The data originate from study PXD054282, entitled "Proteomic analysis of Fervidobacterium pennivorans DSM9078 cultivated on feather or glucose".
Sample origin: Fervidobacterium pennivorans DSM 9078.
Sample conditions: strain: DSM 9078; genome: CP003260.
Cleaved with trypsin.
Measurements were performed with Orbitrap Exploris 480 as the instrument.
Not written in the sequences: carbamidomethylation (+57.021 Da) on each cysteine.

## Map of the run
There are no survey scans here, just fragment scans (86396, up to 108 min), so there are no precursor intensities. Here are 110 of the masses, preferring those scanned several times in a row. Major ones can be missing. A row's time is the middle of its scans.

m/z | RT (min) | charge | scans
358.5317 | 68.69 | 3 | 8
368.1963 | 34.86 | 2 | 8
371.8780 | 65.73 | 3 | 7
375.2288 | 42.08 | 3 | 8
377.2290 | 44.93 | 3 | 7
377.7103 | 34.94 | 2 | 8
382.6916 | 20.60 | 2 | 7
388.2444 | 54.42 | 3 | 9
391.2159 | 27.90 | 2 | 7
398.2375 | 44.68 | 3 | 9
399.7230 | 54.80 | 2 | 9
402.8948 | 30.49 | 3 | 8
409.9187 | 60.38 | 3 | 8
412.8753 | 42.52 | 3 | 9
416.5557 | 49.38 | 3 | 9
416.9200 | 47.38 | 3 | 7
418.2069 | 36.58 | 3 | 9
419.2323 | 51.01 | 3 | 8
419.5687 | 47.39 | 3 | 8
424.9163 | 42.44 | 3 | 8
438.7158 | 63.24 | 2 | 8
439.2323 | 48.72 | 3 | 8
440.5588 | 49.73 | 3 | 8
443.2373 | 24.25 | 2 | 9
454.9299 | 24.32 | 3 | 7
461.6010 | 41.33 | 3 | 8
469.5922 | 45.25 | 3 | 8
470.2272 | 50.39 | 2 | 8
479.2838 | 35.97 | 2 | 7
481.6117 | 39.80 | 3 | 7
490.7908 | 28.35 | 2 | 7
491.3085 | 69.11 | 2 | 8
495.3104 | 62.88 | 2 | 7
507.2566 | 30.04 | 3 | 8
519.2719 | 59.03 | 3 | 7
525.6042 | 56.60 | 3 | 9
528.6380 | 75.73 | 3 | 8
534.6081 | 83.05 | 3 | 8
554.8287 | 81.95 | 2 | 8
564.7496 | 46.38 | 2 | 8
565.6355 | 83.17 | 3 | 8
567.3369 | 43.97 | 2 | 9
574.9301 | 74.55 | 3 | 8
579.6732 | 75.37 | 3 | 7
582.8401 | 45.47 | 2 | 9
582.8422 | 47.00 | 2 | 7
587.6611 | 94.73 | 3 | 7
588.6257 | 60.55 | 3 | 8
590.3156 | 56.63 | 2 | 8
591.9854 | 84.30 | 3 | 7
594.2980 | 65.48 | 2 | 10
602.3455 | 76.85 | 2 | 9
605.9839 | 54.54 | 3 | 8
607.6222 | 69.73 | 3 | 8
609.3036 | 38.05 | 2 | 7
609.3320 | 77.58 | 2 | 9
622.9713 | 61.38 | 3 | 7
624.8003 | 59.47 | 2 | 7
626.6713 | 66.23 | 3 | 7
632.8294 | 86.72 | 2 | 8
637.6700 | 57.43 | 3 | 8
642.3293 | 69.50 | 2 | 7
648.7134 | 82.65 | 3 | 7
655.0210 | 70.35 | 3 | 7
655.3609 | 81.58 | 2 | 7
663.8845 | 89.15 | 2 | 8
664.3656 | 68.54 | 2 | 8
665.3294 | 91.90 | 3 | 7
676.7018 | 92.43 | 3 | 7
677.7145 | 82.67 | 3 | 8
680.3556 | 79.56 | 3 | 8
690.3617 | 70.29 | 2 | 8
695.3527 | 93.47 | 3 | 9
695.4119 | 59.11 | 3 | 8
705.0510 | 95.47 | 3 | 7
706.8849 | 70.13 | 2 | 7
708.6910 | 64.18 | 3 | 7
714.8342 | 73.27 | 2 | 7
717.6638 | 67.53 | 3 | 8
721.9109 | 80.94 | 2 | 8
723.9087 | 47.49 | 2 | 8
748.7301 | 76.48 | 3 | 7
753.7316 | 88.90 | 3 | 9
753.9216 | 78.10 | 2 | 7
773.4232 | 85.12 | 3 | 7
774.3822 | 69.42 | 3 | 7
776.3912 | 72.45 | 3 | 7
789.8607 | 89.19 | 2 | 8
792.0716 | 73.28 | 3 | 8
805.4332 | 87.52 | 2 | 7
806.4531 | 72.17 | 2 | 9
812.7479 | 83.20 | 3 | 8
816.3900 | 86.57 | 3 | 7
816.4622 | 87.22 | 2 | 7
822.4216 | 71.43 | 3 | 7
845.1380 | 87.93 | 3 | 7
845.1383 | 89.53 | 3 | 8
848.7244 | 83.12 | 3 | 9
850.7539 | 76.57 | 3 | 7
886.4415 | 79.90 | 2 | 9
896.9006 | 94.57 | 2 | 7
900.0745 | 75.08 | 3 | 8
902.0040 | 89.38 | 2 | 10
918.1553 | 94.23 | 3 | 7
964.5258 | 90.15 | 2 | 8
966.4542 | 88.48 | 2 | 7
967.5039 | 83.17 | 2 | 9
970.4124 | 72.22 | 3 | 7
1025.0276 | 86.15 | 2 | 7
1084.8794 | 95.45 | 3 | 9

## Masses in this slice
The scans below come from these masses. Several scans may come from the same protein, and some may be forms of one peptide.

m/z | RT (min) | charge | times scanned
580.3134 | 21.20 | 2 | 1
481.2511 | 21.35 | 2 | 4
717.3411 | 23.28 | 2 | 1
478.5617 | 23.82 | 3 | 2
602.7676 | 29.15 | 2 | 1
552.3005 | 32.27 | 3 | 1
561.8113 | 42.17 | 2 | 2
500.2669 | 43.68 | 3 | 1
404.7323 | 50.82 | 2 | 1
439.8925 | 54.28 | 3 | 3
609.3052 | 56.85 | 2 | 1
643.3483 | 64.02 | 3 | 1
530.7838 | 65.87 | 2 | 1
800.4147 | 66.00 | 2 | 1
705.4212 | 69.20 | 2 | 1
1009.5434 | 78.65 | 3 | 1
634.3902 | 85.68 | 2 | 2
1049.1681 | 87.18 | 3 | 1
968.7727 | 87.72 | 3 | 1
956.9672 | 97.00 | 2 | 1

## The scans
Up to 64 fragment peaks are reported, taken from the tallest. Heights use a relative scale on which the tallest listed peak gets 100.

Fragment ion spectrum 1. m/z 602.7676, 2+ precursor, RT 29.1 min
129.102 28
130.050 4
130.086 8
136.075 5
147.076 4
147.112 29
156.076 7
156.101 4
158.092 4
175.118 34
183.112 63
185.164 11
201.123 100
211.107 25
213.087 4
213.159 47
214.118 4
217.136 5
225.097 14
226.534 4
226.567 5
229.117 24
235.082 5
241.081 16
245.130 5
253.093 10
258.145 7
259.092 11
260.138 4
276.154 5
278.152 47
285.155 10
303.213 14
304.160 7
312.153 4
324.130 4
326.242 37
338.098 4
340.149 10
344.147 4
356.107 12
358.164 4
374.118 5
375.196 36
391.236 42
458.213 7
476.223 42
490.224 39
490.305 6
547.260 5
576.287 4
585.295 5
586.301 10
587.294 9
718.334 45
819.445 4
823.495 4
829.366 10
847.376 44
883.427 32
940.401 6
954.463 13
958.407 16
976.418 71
Annotated peaks: 175.12 [y1 +R] | 304.16 [y2 +E] | 375.20 [y3 +A] | 490.22 [y4 +D] | 718.33 [y6 +DL] | 847.38 [y7 +E] | 976.42 [y8 +E] | 229.12 [b2 +EV] | 358.16 [b3 +E] | 158.09 [y1-NH3] | 585.30 [y5-H2O] | 829.37 [y7-H2O] | 958.41 [y8-H2O] | 211.11 [b2-H2O] | 340.15 [b3-H2O] | 201.12 [a2] | 241.08 [EE-H2O internal] | 259.09 [EE internal] | 356.11 [EED-H2O internal] | 374.12 [EED internal]
Best match: EVEEDLDAER
Confidence: 0.99
From: RND superfamily exporter (Ferpe_0484, H9UAS9)

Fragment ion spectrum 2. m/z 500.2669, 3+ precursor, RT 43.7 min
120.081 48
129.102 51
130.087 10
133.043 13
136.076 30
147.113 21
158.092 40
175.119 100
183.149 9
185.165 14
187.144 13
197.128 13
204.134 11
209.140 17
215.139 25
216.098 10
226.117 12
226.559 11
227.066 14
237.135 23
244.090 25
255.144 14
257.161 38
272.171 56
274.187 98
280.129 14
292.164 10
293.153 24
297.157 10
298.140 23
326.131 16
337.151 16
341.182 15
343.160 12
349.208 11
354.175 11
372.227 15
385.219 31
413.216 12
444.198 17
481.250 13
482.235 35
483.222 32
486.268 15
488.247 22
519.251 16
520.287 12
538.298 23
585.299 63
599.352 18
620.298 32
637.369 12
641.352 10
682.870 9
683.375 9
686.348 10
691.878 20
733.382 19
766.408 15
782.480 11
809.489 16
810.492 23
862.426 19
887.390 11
Annotated peaks: 175.12 [y1 +R] | 519.25 [y4 +NTE] | 620.30 [y5 +T] | 733.38 [y6 +L] | 862.43 [y7 +E] | 481.25 [y8++ +V] | 237.14 [b2 +HV] | 538.30 [b5 +STL] | 637.37 [b6 +V] | 766.41 [b7 +E] | 158.09 [y1-NH3] | 520.29 [b5-H2O] | 209.14 [a2]
Best match: HVSTLVELTNTER
Confidence: 0.99
From: Galactose-1-phosphate uridylyltransferase (Ferpe_0845, H9UBR8)
Another precursor seems to contribute: ITDRIPLTPSEPR, charge 3, m/z 498.95; its peaks: 215.14 [b2] | 272.17 [y2] | 486.27 [b4] | 488.25 [y4] | 585.30 [y5] | 599.35 [b5] | 686.35 [y6] | 809.49 [b7]

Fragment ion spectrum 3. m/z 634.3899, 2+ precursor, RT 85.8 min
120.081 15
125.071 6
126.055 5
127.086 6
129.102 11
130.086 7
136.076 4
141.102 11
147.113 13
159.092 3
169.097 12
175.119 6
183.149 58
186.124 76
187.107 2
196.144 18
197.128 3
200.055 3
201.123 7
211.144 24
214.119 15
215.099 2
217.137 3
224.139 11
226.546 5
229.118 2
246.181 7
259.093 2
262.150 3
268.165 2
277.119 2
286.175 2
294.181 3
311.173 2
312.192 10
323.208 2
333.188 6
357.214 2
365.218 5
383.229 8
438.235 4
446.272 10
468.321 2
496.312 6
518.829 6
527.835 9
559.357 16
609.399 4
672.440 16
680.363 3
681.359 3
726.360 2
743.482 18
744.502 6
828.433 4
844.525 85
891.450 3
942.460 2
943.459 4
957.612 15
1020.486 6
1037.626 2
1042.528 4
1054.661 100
Annotated peaks: 175.12 [y1 +R] | 262.15 [y2 +S] | 333.19 [y3 +A] | 446.27 [y4 +L] | 559.36 [y5 +I] | 672.44 [y6 +L] | 743.48 [y7 +A] | 844.53 [y8 +T] | 957.61 [y9 +I] | 1054.66 [y10 +P] | 527.84 [y10++] | 214.12 [b2 +NV] | 311.17 [b3 +P] | 1037.63 [y10-NH3] | 518.83 [y10-H2O++] | 186.12 [a2] | 183.15 [PI-CO internal] | 197.13 [VP internal] | 211.14 [PI internal] | 268.17 [ITA-H2O internal] | 286.18 [ITA internal] | 294.18 [PIT-H2O internal] | 312.19 [PIT internal] | 383.23 [PITA internal] | 496.31 [PITAL internal] | 609.40 [PITALI internal]
Best match: NVPITALILASR
Confidence: 0.99
From: RND superfamily exporter (Ferpe_0484, H9UAS9)

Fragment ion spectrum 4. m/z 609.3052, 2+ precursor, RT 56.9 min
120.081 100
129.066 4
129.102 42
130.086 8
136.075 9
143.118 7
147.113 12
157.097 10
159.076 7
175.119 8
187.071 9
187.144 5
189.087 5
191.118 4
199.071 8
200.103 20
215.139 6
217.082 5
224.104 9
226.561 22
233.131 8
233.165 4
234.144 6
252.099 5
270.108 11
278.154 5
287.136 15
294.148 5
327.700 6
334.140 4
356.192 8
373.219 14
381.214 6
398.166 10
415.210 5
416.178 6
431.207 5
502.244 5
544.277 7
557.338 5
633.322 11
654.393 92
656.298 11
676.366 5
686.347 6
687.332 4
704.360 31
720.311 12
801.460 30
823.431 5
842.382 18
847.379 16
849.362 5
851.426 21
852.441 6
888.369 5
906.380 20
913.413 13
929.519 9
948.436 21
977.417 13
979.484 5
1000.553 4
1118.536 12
Annotated peaks: 147.11 [y1 +K] | 234.14 [y2 +S] | 381.21 [y3 +F] | 544.28 [y4 +Y] | 847.38 [y7 +STD] | 948.44 [y8 +T] | 1118.54 [y10 +GL] | 157.10 [b2 +VG] | 130.09 [y1-NH3] | 129.10 [a2] | 120.08 [immonium F] | 136.08 [immonium Y]
Best match: VGLTSTDYFSK
Confidence: 0.99
From: RND superfamily exporter (Ferpe_0484, H9UAS9)
Another precursor seems to contribute: KFLEDAFAGESMAHM[Oxidation]K, charge 3, m/z 609.95; its peaks: 294.15 [y2] | 431.21 [y3] | 502.24 [y4] | 633.32 [b5] | 704.36 [b6] | 849.36 [y7] | 851.43 [b7] | 906.38 [y8] | 977.42 [y9] | 979.48 [b9]

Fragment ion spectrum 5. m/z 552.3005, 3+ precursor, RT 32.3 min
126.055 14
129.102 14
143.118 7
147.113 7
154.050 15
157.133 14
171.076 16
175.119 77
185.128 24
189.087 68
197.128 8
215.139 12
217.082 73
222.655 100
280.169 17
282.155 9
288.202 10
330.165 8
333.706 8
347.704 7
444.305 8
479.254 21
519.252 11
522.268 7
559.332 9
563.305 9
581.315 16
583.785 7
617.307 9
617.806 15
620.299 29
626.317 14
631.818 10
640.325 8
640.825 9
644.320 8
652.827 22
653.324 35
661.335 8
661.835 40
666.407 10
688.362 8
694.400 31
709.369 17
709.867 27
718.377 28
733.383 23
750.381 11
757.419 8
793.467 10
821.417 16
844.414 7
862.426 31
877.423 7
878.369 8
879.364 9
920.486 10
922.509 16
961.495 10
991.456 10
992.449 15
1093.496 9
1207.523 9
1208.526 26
Relative to scan 2, this peptide measures about 156.10 Da heavier. The peaks in common include scan 2's y1, y4, y5, y6 and y7. Moved by the same mass: scan 2's b5 to 694.40 (b6 here), b6 to 793.47 (b7 here), b7 to 922.51 (b8 here).
Annotated peaks: 175.12 [y1 +R] | 519.25 [y4 +NTE] | 620.30 [y5 +T] | 733.38 [y6 +L] | 862.43 [y7 +E] | 961.50 [y8 +V] | 581.32 [b5] | 694.40 [b6 +L] | 347.70 [b6++] | 793.47 [b7 +V] | 922.51 [b8 +E] | 844.41 [y7-H2O] | 563.31 [b5-H2O] | 282.16 [b5-H2O++] | 666.41 [a6]
Best match: RHVSTLVELTNTER
Confidence: 0.99
From: Galactose-1-phosphate uridylyltransferase (Ferpe_0845, H9UBR8)

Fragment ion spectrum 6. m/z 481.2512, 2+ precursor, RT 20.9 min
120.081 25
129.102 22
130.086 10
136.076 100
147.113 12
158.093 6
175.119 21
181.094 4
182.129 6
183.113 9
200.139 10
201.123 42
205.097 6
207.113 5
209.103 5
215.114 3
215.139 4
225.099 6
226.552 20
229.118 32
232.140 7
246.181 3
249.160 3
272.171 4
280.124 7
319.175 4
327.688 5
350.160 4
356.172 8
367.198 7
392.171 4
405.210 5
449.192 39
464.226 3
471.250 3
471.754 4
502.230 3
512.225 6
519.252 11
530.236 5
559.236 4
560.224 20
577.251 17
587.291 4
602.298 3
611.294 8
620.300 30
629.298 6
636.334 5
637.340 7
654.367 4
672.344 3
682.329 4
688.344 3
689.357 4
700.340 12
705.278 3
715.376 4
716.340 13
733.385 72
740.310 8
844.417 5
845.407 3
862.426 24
Against scan 2, the neutral mass is about 537.29 Da lighter. Recurring here: scan 2's y1, y4, y5, y6 and y7. Moved by the same mass: scan 2's b7 to 229.12 (b2 here).
Annotated peaks: 175.12 [y1 +R] | 405.21 [y3 +TE] | 519.25 [y4 +N] | 620.30 [y5 +T] | 733.39 [y6 +L] | 367.20 [y6++] | 862.43 [y7 +E] | 229.12 [b2 +VE] | 158.09 [y1-NH3] | 502.23 [y4-NH3] | 715.38 [y6-H2O] | 844.42 [y7-H2O] | 845.41 [y7-NH3] | 201.12 [a2]
Best match: VELTNTER
Confidence: 0.99
From: Galactose-1-phosphate uridylyltransferase (Ferpe_0845, H9UBR8)

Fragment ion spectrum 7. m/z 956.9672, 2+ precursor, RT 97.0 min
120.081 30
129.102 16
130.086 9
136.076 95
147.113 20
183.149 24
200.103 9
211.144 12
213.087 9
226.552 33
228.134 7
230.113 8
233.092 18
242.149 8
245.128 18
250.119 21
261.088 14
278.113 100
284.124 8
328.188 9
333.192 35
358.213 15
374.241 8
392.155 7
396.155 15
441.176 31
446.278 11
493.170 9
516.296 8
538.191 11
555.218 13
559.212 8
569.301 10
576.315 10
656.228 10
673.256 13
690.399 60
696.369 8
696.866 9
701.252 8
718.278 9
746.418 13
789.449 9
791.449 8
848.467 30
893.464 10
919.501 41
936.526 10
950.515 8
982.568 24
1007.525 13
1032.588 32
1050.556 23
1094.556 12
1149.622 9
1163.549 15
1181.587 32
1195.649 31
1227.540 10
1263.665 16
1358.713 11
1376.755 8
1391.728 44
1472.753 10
Annotated peaks: 147.11 [y1 +K] | 333.19 [y2 +W] | 446.28 [y3 +I] | 690.40 [y5 +PF] | 791.45 [y6 +T] | 848.47 [y7 +G] | 919.50 [y8 +A] | 1032.59 [y9 +L] | 1195.65 [y10 +Y] | 1358.71 [y11 +Y] | 1472.75 [y12 +N] | 278.11 [b2 +YN] | 441.18 [b3 +Y] | 555.22 [b4 +N] | 718.28 [b5 +Y] | 129.10 [y1-H2O] | 130.09 [y1-NH3] | 576.32 [y4-NH3] | 261.09 [b2-NH3] | 538.19 [b4-NH3] | 701.25 [b5-NH3] | 250.12 [a2] | 230.11 [AGT internal] | 242.15 [LAG internal] | 245.13 [PF internal] | 358.21 [PFI internal] | 392.16 [NYN internal] | 120.08 [immonium F] | 136.08 [immonium Y]
Best match: YNYNYYLAGTPFIWK
Confidence: 0.99
From: RND superfamily exporter (Ferpe_0484, H9UAS9)
Another precursor seems to contribute: QASFVGFGVSPDATQLNVNFNSTLQVK, charge 3, m/z 956.82; its peaks: 200.10 [b2] | 374.24 [y3] | 789.45 [y7] | 1050.56 [y9] | 1149.62 [y10] | 1263.67 [y11] | 1376.76 [y12]

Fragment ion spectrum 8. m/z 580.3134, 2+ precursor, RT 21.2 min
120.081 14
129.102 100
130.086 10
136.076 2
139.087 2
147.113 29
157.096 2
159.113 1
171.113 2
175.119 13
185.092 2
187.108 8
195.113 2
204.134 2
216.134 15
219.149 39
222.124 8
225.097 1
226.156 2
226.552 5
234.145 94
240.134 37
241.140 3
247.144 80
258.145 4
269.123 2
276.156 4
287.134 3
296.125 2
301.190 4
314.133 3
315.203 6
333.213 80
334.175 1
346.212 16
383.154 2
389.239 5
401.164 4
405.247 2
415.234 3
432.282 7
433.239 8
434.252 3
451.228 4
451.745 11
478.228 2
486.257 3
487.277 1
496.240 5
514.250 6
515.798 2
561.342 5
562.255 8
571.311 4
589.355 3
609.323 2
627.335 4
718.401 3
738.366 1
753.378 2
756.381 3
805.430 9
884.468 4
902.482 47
Annotated peaks: 147.11 [y1 +K] | 276.16 [y2 +E] | 389.24 [y3 +I] | 589.36 [y5 +SI] | 718.40 [y6 +E] | 805.43 [y7 +S] | 902.48 [y8 +P] | 451.75 [y8++] | 515.80 [y9++ +K] | 258.15 [b2 +EK] | 884.47 [b8] | 129.10 [y1-H2O] | 130.09 [y1-NH3] | 240.13 [b2-H2O] | 753.38 [b7-H2O] | 571.31 [precursor-H2O++] | 296.13 [PSE-H2O internal] | 314.13 [PSE internal] | 401.16 [PSES internal] | 514.25 [PSESI internal] | 627.34 [PSESII internal]
Best match: EKPSESIIEK
Confidence: 0.99
From: RNA methyltransferase, RsmD family (Ferpe_1753, H9UE63)

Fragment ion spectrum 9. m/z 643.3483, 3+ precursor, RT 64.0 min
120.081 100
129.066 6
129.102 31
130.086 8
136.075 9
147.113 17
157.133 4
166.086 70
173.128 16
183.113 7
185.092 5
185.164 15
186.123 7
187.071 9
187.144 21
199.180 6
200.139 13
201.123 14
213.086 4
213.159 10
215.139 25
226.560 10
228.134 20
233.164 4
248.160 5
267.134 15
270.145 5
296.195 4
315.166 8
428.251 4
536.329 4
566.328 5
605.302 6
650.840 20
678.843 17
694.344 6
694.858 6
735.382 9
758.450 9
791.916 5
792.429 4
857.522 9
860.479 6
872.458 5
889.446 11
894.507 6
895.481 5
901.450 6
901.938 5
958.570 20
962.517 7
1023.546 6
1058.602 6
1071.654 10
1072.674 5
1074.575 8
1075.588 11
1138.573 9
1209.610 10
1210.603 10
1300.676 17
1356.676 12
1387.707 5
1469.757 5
Annotated peaks: 147.11 [y1 +K] | 248.16 [y2 +T] | 1074.58 [y10] | 1300.68 [y12 +PE] | 650.84 [y12++] | 1387.71 [y13 +S] | 201.12 [b2 +IS] | 428.25 [b4 +IN] | 129.10 [y1-H2O] | 130.09 [y1-NH3] | 183.11 [b2-H2O] | 296.20 [b3-H2O] | 173.13 [a2]
Best match: ISINLSPEGADNLEKVTK
Confidence: 0.90
From: RND superfamily exporter (Ferpe_0484, H9UAS9)

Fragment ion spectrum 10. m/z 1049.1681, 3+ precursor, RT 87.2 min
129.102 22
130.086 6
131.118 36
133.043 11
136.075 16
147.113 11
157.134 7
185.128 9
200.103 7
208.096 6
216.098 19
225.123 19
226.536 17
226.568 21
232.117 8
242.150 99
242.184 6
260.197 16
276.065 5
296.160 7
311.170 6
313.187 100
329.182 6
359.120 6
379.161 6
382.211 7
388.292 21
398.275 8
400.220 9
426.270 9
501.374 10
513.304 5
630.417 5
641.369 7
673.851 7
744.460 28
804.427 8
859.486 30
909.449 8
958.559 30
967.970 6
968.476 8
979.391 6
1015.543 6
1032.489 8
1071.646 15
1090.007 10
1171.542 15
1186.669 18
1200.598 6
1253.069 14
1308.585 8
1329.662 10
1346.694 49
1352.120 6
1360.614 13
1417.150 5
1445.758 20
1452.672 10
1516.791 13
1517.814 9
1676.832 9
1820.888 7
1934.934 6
Annotated peaks: 147.11 [y1 +K] | 260.20 [y2 +L] | 388.29 [y3 +K] | 501.37 [y4 +I] | 630.42 [y5 +E] | 744.46 [y6 +N] | 859.49 [y7 +D] | 958.56 [y8 +V] | 1071.65 [y9 +I] | 1186.67 [y10 +D] | 1346.69 [y11 +C] | 673.85 [y11++] | 1445.76 [y12 +V] | 1516.79 [y13 +A] | 1676.83 [y14 +C] | 1820.89 [y16 +GS] | 1934.93 [y17 +N] | 967.97 [y17++] | 1032.49 [y18++ +E] | 1090.01 [y19++ +D] | 1171.54 [y20++ +Y] | 1253.07 [y21++ +Y] | 1360.61 [y23++ +SQ] | 1417.15 [y24++ +L] | 1452.67 [y25++ +A] | 242.15 [b2 +LQ] | 313.19 [b3 +A] | 426.27 [b4 +L] | 513.30 [b5 +S] | 641.37 [b6 +Q] | 804.43 [b7 +Y] | 129.10 [y1-H2O] | 130.09 [y1-NH3] | 242.18 [y2-H2O] | 1329.66 [y11-NH3] | 225.12 [b2-NH3] | 296.16 [b3-NH3] | 1308.59 [b11-NH3] | 398.28 [a4] | 157.13 [AL-CO internal] | 185.13 [AL internal] | 200.10 [QA internal] | 216.10 [SQ internal] | 276.07 [CD internal] | 311.17 [LSQ-H2O internal] | 329.18 [LSQ internal] | 359.12 [DEN internal] | 379.16 [SQY internal] | 400.22 [QALS internal] | 133.04 [immonium C(cam)] | 136.08 [immonium Y] | 968.48 [y17++ isotope]
Best match: LQALSQYYDENGSCAVCDIVDNEIKLK
Confidence: 0.99
From: Galactose-1-phosphate uridylyltransferase (Ferpe_0845, H9UBR8)

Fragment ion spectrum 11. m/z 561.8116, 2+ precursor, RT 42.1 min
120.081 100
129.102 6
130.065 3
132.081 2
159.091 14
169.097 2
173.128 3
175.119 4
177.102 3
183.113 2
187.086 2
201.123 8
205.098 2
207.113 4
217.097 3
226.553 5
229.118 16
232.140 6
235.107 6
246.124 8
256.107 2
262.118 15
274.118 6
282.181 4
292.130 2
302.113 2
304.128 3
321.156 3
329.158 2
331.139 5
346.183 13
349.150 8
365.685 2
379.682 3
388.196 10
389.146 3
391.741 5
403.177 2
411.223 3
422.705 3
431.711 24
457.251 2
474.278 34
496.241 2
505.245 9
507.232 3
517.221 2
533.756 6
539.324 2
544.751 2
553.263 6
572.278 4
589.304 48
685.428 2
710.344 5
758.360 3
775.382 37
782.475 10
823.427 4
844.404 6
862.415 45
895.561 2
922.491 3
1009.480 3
Annotated peaks: 175.12 [y1 +R] | 710.34 [y6] | 823.43 [y7 +I] | 922.49 [y8 +V] | 201.12 [b2 +VT] | 183.11 [b2-H2O] | 282.18 [b3-H2O] | 173.13 [a2]
Best match: VTVIYEATAR
Confidence: 0.90
From: RND superfamily exporter (Ferpe_0484, H9UAS9)

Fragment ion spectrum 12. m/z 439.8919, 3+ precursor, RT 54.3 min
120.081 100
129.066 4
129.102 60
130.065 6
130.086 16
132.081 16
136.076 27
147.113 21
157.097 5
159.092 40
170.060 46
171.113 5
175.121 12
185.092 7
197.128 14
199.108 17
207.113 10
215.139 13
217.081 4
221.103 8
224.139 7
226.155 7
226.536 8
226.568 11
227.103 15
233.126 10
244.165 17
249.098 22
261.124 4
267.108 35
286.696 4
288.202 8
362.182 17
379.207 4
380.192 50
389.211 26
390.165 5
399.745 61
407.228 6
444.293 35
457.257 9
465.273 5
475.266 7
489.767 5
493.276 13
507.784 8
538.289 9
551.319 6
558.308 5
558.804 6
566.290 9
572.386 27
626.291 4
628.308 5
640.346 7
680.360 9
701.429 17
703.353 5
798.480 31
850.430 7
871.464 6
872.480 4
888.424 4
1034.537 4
Annotated peaks: 147.11 [y1 +K] | 244.17 [y2 +P] | 407.23 [y3 +Y] | 871.46 [y7] | 1034.54 [y8 +Y] | 566.29 [y9++ +P] | 129.10 [y1-H2O] | 130.09 [y1-NH3] | 226.16 [y2-H2O] | 136.08 [immonium Y] | 159.09 [immonium W]
Best match: WPYEVHVYPK
Confidence: 0.90
From: Galactose-1-phosphate uridylyltransferase (Ferpe_0845, H9UBR8)

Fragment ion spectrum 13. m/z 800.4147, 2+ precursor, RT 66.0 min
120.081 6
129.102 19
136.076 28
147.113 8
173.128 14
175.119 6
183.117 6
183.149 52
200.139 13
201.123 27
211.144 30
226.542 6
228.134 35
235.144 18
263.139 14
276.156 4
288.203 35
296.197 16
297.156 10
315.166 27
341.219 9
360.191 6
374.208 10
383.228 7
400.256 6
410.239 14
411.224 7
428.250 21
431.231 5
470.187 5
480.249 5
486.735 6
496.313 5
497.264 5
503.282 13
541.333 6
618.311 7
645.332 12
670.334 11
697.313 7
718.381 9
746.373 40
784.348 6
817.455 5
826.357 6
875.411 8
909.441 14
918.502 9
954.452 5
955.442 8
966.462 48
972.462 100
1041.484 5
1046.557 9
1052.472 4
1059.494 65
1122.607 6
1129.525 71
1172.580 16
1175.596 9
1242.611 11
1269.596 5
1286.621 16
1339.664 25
Relative to scan 9, the neutral mass is about 328.21 Da lighter. Recurring here: scan 9's b2, b4 and y1. Shifted by that mass, divided by the ion's charge: that scan's y10 to 746.37 (y7 here), y12 to 972.46 (y9 here), y12++ to 486.74 (y9++ here), y13 to 1059.49 (y10 here).
Annotated peaks: 147.11 [y1 +K] | 276.16 [y2 +E] | 503.28 [y4 +NL] | 618.31 [y5 +D] | 746.37 [y7 +GA] | 875.41 [y8 +E] | 972.46 [y9 +P] | 486.74 [y9++] | 1059.49 [y10 +S] | 1172.58 [y11 +L] | 1286.62 [y12 +N] | 201.12 [b2 +IS] | 428.25 [b4 +IN] | 541.33 [b5 +L] | 129.10 [y1-H2O] | 954.45 [y9-H2O] | 955.44 [y9-NH3] | 1041.48 [y10-H2O] | 1269.60 [y12-NH3] | 296.20 [b3-H2O] | 410.24 [b4-H2O] | 411.22 [b4-NH3] | 173.13 [a2] | 400.26 [a4] | 297.16 [SIN-H2O internal] | 315.17 [SIN internal] | 341.22 [INL internal] | 470.19 [PEGAD internal]
Best match: ISINLSPEGADNLEK
Confidence: 0.99
From: RND superfamily exporter (Ferpe_0484, H9UAS9)
Another precursor seems to contribute: VYPIYGYTGGGADLR, charge 2, m/z 801.40; its peaks: 175.12 [y1] | 263.14 [b2] | 288.20 [y2] | 360.19 [b3] | 645.33 [y7] | 909.44 [y9] | 966.46 [y10] | 1129.53 [y11] | 1242.61 [y12] | 1339.66 [y13]

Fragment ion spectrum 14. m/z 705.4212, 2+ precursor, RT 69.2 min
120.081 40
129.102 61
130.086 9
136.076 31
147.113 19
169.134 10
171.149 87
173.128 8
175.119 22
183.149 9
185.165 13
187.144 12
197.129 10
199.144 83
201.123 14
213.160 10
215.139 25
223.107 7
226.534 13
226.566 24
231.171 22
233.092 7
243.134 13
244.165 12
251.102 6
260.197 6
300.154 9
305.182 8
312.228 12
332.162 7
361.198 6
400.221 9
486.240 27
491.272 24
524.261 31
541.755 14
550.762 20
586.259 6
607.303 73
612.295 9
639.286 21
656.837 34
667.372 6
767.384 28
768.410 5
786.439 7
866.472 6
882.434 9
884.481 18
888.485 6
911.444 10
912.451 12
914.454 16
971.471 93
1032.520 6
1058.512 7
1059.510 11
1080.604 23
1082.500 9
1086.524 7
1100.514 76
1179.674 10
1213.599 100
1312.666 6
Annotated peaks: 231.17 [y2 +VL] | 215.14 [b2 +IT] | 400.22 [b4 +NA] | 884.48 [b8] | 491.27 [b9++ +P] | 1080.60 [b10 +V] | 1179.67 [b11 +V] | 213.16 [y2-H2O] | 312.23 [y3-H2O] | 197.13 [b2-H2O] | 866.47 [b8-H2O] | 187.14 [a2]
Best match: ITNALKNEPVVVL
Confidence: 0.85
Also possible: none of these (prob. 0.15)
From: RND superfamily exporter (Ferpe_0484, H9UAS9)

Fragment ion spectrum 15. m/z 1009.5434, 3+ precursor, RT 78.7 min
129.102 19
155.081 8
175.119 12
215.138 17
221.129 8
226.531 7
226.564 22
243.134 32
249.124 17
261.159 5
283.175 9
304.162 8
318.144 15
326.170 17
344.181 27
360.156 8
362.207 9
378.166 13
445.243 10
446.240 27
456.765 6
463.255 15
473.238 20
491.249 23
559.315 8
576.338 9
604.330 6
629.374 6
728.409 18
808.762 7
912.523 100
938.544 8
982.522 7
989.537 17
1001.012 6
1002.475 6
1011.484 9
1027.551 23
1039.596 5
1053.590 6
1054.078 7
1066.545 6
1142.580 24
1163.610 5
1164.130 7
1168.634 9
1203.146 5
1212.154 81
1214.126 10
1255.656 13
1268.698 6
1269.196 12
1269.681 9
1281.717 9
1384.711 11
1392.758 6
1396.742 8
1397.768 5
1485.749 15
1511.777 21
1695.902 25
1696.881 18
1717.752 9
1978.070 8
Annotated peaks: 175.12 [y1 +R] | 629.37 [y5] | 912.52 [y8 +PSV] | 456.77 [y8++] | 1027.55 [y9 +D] | 1142.58 [y10 +D] | 1255.66 [y11 +I] | 1384.71 [y12 +E] | 1485.75 [y13 +T] | 1695.90 [y15 +PI] | 1978.07 [y18 +PGK] | 989.54 [y18++] | 1053.59 [y19++ +K] | 1163.61 [y21++ +GY] | 1212.15 [y22++ +P] | 1268.70 [y23++ +L] | 1392.76 [y25++ +TF] | 243.13 [b2 +IE] | 344.18 [b3 +T] | 491.25 [b4 +F] | 604.33 [b5 +L] | 1203.15 [y22-H2O++] | 326.17 [b3-H2O] | 473.24 [b4-H2O] | 215.14 [a2] | 463.26 [a4] | 576.34 [a5] | 155.08 [PG internal] | 221.13 [TF-CO internal] | 249.12 [TF internal] | 261.16 [FL internal] | 283.18 [KPG internal] | 318.14 [PGY internal] | 360.16 [ETF-H2O internal] | 362.21 [TFL internal] | 378.17 [ETF internal] | 446.24 [PGYK internal] | 1269.20 [y23++ isotope]
Best match: IETFLPGYKPGKPITEIDDPSVQNLVR
Confidence: 0.99
From: RND superfamily exporter (Ferpe_0484, H9UAS9)

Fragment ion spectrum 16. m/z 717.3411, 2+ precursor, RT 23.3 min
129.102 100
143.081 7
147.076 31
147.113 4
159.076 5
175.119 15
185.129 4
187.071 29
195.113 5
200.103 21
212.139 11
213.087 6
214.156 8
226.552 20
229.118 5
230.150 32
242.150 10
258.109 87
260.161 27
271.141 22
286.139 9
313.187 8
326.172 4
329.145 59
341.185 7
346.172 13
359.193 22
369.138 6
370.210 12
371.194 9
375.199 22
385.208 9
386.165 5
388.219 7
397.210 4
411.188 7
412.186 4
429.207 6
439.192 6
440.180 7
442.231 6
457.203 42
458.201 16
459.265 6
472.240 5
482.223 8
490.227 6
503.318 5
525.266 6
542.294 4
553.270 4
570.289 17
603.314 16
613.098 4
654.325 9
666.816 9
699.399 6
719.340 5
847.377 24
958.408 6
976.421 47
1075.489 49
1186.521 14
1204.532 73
Relative to scan 1, the neutral mass is about 229.15 Da heavier. The peaks in common include that scan's y1, y3, y4, y7 and y8.
Annotated peaks: 175.12 [y1 +R] | 375.20 [y3 +AE] | 490.23 [y4 +D] | 603.31 [y5 +L] | 847.38 [y7 +ED] | 976.42 [y8 +E] | 1075.49 [y9 +V] | 1204.53 [y10 +E] | 666.82 [y11++ +K] | 230.15 [b2 +TK] | 359.19 [b3 +E] | 958.41 [y8-H2O] | 1186.52 [y10-H2O] | 212.14 [b2-H2O] | 341.19 [b3-H2O]
Best match: TKEVEEDLDAER
Confidence: 0.99
From: RND superfamily exporter (Ferpe_0484, H9UAS9)

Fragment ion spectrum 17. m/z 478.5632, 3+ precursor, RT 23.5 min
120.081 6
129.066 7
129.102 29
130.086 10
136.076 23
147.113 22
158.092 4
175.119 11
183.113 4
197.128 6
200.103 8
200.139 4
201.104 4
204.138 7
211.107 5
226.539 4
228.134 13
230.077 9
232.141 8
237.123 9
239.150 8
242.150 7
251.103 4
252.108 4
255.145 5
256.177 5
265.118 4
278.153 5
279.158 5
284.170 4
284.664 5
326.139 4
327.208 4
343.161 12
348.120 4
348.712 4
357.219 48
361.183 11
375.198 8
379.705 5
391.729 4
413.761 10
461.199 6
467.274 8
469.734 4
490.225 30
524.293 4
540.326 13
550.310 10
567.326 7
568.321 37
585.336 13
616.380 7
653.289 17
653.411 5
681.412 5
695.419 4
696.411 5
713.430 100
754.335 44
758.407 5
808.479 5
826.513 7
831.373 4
Same neutral mass as scan 16, in a different charge state and at about the same time. The peaks in common include that scan's y1, y3 and y4.
Annotated peaks: 175.12 [y1 +R] | 375.20 [y3 +AE] | 490.23 [y4 +D] | 831.37 [b7] | 158.09 [y1-NH3]
Best match: TKEVEEDLDAER
Confidence: 0.90
From: RND superfamily exporter (Ferpe_0484, H9UAS9)
Another precursor seems to contribute: VRPNTITYEEGR, charge 3, m/z 478.92; its peaks: 232.14 [y2] | 256.18 [b2] | 361.18 [y3] | 467.27 [b4] | 568.32 [b5] | 653.29 [y5] | 754.34 [y6]

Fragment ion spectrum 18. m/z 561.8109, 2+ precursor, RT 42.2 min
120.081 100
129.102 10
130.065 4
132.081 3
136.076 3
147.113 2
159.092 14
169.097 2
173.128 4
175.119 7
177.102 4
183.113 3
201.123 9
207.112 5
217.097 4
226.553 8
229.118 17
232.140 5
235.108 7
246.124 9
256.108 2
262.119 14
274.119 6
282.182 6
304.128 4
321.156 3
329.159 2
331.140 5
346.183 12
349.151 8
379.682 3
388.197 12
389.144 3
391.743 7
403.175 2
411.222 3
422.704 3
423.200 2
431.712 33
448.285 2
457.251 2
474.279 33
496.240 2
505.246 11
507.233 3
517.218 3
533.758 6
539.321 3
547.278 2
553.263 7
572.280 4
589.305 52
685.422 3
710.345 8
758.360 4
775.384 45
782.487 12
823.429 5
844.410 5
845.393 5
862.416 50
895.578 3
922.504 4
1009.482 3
Same precursor as scan 11 and at about the same time. Recurring here: scan 11's b2, y1, y6, y7 and y8.
Annotated peaks: 175.12 [y1 +R] | 547.28 [y5] | 710.35 [y6 +Y] | 823.43 [y7 +I] | 922.50 [y8 +V] | 201.12 [b2 +VT] | 183.11 [b2-H2O] | 282.18 [b3-H2O] | 173.13 [a2] | 136.08 [immonium Y]
Best match: VTVIYEATAR
Confidence: 0.90
From: RND superfamily exporter (Ferpe_0484, H9UAS9)

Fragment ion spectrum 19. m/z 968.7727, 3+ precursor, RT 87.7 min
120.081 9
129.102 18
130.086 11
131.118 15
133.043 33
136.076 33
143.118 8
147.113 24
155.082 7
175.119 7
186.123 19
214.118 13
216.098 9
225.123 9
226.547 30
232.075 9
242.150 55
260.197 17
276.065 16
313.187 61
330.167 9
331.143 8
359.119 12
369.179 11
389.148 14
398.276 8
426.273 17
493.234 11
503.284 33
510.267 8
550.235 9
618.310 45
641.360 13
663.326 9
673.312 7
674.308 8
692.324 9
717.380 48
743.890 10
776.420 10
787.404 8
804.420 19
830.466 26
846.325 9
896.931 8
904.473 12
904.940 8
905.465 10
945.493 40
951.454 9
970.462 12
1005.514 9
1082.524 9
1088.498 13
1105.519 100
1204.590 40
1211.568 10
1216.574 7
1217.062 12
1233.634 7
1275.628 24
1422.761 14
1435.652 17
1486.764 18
Relative to scan 10, the neutral mass is about 241.19 Da lighter. Shared peaks include scan 10's b2, b3, b4, b6, b7, y1 and y2. Shifted by that mass: that scan's y6 to 503.28 (y4 here), y7 to 618.31 (y5 here), y8 to 717.38 (y6 here), y9 to 830.47 (y7 here), y10 to 945.49 (y8 here).
Annotated peaks: 147.11 [y1 +K] | 260.20 [y2 +I] | 503.28 [y4 +NE] | 618.31 [y5 +D] | 717.38 [y6 +V] | 830.47 [y7 +I] | 945.49 [y8 +D] | 1105.52 [y9 +C] | 1204.59 [y10 +V] | 1275.63 [y11 +A] | 1435.65 [y12 +C] | 242.15 [b2 +LQ] | 313.19 [b3 +A] | 426.27 [b4 +L] | 641.36 [b6 +SQ] | 804.42 [b7 +Y] | 1082.52 [b9 +YD] | 1211.57 [b10 +E] | 129.10 [y1-H2O] | 130.09 [y1-NH3] | 1088.50 [y9-NH3] | 225.12 [b2-NH3] | 787.40 [b7-NH3] | 398.28 [a4] | 216.10 [SQ internal] | 232.08 [CA internal] | 276.07 [CD internal] | 331.14 [CAV internal] | 359.12 [DEN internal] | 389.15 [CDI internal] | 133.04 [immonium C(cam)] | 136.08 [immonium Y]
Best match: LQALSQYYDENGSCAVCDIVDNEIK
Confidence: 0.99
From: Galactose-1-phosphate uridylyltransferase (Ferpe_0845, H9UBR8)

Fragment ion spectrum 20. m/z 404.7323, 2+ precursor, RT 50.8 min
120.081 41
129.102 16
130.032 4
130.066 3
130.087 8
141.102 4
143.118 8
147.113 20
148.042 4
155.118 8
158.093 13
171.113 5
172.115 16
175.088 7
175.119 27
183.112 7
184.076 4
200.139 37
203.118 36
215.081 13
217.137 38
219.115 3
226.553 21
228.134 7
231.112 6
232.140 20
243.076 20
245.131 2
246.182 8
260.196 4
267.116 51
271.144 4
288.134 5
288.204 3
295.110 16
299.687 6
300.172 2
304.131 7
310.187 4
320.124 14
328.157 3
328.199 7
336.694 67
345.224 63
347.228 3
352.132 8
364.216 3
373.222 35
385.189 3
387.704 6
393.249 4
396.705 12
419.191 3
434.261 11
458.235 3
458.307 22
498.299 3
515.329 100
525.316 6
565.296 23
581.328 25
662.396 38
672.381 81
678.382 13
Annotated peaks: 147.11 [y1 +K] | 260.20 [y2 +I] | 347.23 [y3 +S] | 434.26 [y4 +S] | 581.33 [y5 +F] | 228.13 [b2 +NI] | 129.10 [y1-H2O] | 130.09 [y1-NH3] | 200.14 [a2] | 120.08 [immonium F]
Best match: NIFSSIK
Confidence: 0.90
From: RND superfamily exporter (Ferpe_0484, H9UAS9)
Another precursor seems to contribute: M[Oxidation]FGIGIR, charge 2, m/z 405.22; its peaks: 175.12 [y1] | 288.20 [y2] | 295.11 [b2] | 345.22 [y3] | 352.13 [b3] | 458.31 [y4] | 515.33 [y5] | 662.40 [y6]

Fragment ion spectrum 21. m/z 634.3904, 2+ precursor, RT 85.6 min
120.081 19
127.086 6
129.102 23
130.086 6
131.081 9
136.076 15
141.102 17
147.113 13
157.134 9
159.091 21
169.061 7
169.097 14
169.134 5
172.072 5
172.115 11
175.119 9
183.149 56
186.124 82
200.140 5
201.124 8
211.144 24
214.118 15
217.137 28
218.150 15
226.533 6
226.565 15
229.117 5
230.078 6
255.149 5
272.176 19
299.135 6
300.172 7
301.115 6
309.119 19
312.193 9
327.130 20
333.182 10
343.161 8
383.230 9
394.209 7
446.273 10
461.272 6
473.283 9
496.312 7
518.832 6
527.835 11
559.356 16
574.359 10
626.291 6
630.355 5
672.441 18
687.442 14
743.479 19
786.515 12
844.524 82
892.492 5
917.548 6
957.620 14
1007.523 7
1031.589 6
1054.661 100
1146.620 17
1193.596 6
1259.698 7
The same precursor as scan 3 and at about the same time. Shared peaks include that scan's y1, y4, y5, y6, y7, y8, y10 and y10++.
Annotated peaks: 175.12 [y1 +R] | 446.27 [y4 +LAS] | 559.36 [y5 +I] | 672.44 [y6 +L] | 743.48 [y7 +A] | 844.52 [y8 +T] | 1054.66 [y10 +PI] | 527.84 [y10++] | 214.12 [b2 +NV] | 518.83 [y10-H2O++] | 186.12 [a2] | 183.15 [PI-CO internal] | 211.14 [PI internal] | 312.19 [PIT internal] | 383.23 [PITA internal] | 496.31 [PITAL internal]
Best match: NVPITALILASR
Confidence: 0.99
From: RND superfamily exporter (Ferpe_0484, H9UAS9)
Another precursor seems to contribute: EGGTLWIDNMVILKDAK, charge 3, m/z 635.01; its peaks: 147.11 [y1] | 218.15 [y2] | 461.27 [y4] | 574.36 [y5] | 687.44 [y6] | 917.55 [y8] | 1031.59 [y9] | 1146.62 [y10] | 1259.70 [y11]

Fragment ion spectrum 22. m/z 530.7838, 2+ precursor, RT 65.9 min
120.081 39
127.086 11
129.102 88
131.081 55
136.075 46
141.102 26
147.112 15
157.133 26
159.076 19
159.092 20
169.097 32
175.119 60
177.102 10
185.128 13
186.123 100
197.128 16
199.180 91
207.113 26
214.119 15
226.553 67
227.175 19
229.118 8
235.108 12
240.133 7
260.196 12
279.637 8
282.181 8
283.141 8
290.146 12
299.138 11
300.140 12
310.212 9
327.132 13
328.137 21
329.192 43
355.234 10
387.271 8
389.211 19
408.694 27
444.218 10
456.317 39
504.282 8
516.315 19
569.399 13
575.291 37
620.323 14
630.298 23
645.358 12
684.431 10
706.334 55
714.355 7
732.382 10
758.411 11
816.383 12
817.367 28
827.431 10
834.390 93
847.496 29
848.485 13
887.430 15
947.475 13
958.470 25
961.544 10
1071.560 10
Annotated peaks: 175.12 [y1 +R] | 290.15 [y2 +D] | 389.21 [y3 +V] | 575.29 [y4 +W] | 706.33 [y5 +M] | 834.39 [y6 +Q] | 947.48 [y7 +I] | 227.18 [b2 +LI] | 355.23 [b3 +Q] | 279.64 [y4-NH3++] | 816.38 [y6-H2O] | 817.37 [y6-NH3] | 408.69 [y6-H2O++] | 199.18 [a2] | 159.09 [immonium W]
Best match: LIQMWVDR
Confidence: 0.99
From: Galactose-1-phosphate uridylyltransferase (Ferpe_0845, H9UBR8)
Another precursor seems to contribute: KFIDIEDSEEVLR, charge 3, m/z 531.61; its peaks: 387.27 [y3] | 504.28 [b4] | 516.32 [y4] | 645.36 [y5] | 732.38 [y6]

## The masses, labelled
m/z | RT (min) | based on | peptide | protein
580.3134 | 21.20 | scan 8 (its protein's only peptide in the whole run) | EKPSESIIEK | RNA methyltransferase, RsmD family (H9UE63) (rests on one peptide)
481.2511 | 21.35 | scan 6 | VELTNTER | Galactose-1-phosphate uridylyltransferase (H9UBR8)
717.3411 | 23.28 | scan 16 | TKEVEEDLDAER | RND superfamily exporter (H9UAS9)
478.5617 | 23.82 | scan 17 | TKEVEEDLDAER | RND superfamily exporter (H9UAS9)
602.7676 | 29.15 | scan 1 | EVEEDLDAER | RND superfamily exporter (H9UAS9)
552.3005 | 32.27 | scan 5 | RHVSTLVELTNTER | Galactose-1-phosphate uridylyltransferase (H9UBR8)
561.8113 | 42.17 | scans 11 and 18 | VTVIYEATAR | RND superfamily exporter (H9UAS9)
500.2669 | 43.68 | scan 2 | HVSTLVELTNTER | Galactose-1-phosphate uridylyltransferase (H9UBR8)
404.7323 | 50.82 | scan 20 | NIFSSIK | RND superfamily exporter (H9UAS9)
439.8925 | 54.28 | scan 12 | WPYEVHVYPK | Galactose-1-phosphate uridylyltransferase (H9UBR8)
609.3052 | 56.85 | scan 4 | VGLTSTDYFSK | RND superfamily exporter (H9UAS9)
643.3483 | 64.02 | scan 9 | ISINLSPEGADNLEKVTK | RND superfamily exporter (H9UAS9)
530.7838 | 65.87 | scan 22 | LIQMWVDR | Galactose-1-phosphate uridylyltransferase (H9UBR8)
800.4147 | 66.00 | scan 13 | ISINLSPEGADNLEK | RND superfamily exporter (H9UAS9)
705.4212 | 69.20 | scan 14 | ITNALKNEPVVVL | RND superfamily exporter (H9UAS9)
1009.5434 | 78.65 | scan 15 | IETFLPGYKPGKPITEIDDPSVQNLVR | RND superfamily exporter (H9UAS9)
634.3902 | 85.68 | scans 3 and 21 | NVPITALILASR | RND superfamily exporter (H9UAS9)
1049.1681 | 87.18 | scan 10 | LQALSQYYDENGSCAVCDIVDNEIKLK | Galactose-1-phosphate uridylyltransferase (H9UBR8)
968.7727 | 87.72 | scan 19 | LQALSQYYDENGSCAVCDIVDNEIK | Galactose-1-phosphate uridylyltransferase (H9UBR8)
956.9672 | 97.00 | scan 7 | YNYNYYLAGTPFIWK | RND superfamily exporter (H9UAS9)

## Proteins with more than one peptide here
- Scans 1, 3, 4, 7, 9, 11, 13, 14, 15, 16, 17, 18, 20 and 21: 11 peptides of RND superfamily exporter (Ferpe_0484, H9UAS9). These scans cover residues 43-69, 80-89, 172-184, 387-397, 458-469, 486-503, 512-526, 617-623 and 683-694 of its 694 residues.
- Scans 2, 5, 6, 10, 12, 19 and 22: 7 peptides of Galactose-1-phosphate uridylyltransferase (Ferpe_0845, H9UBR8). These scans cover residues 102-109, 157-183 and 203-226 of its 317 residues.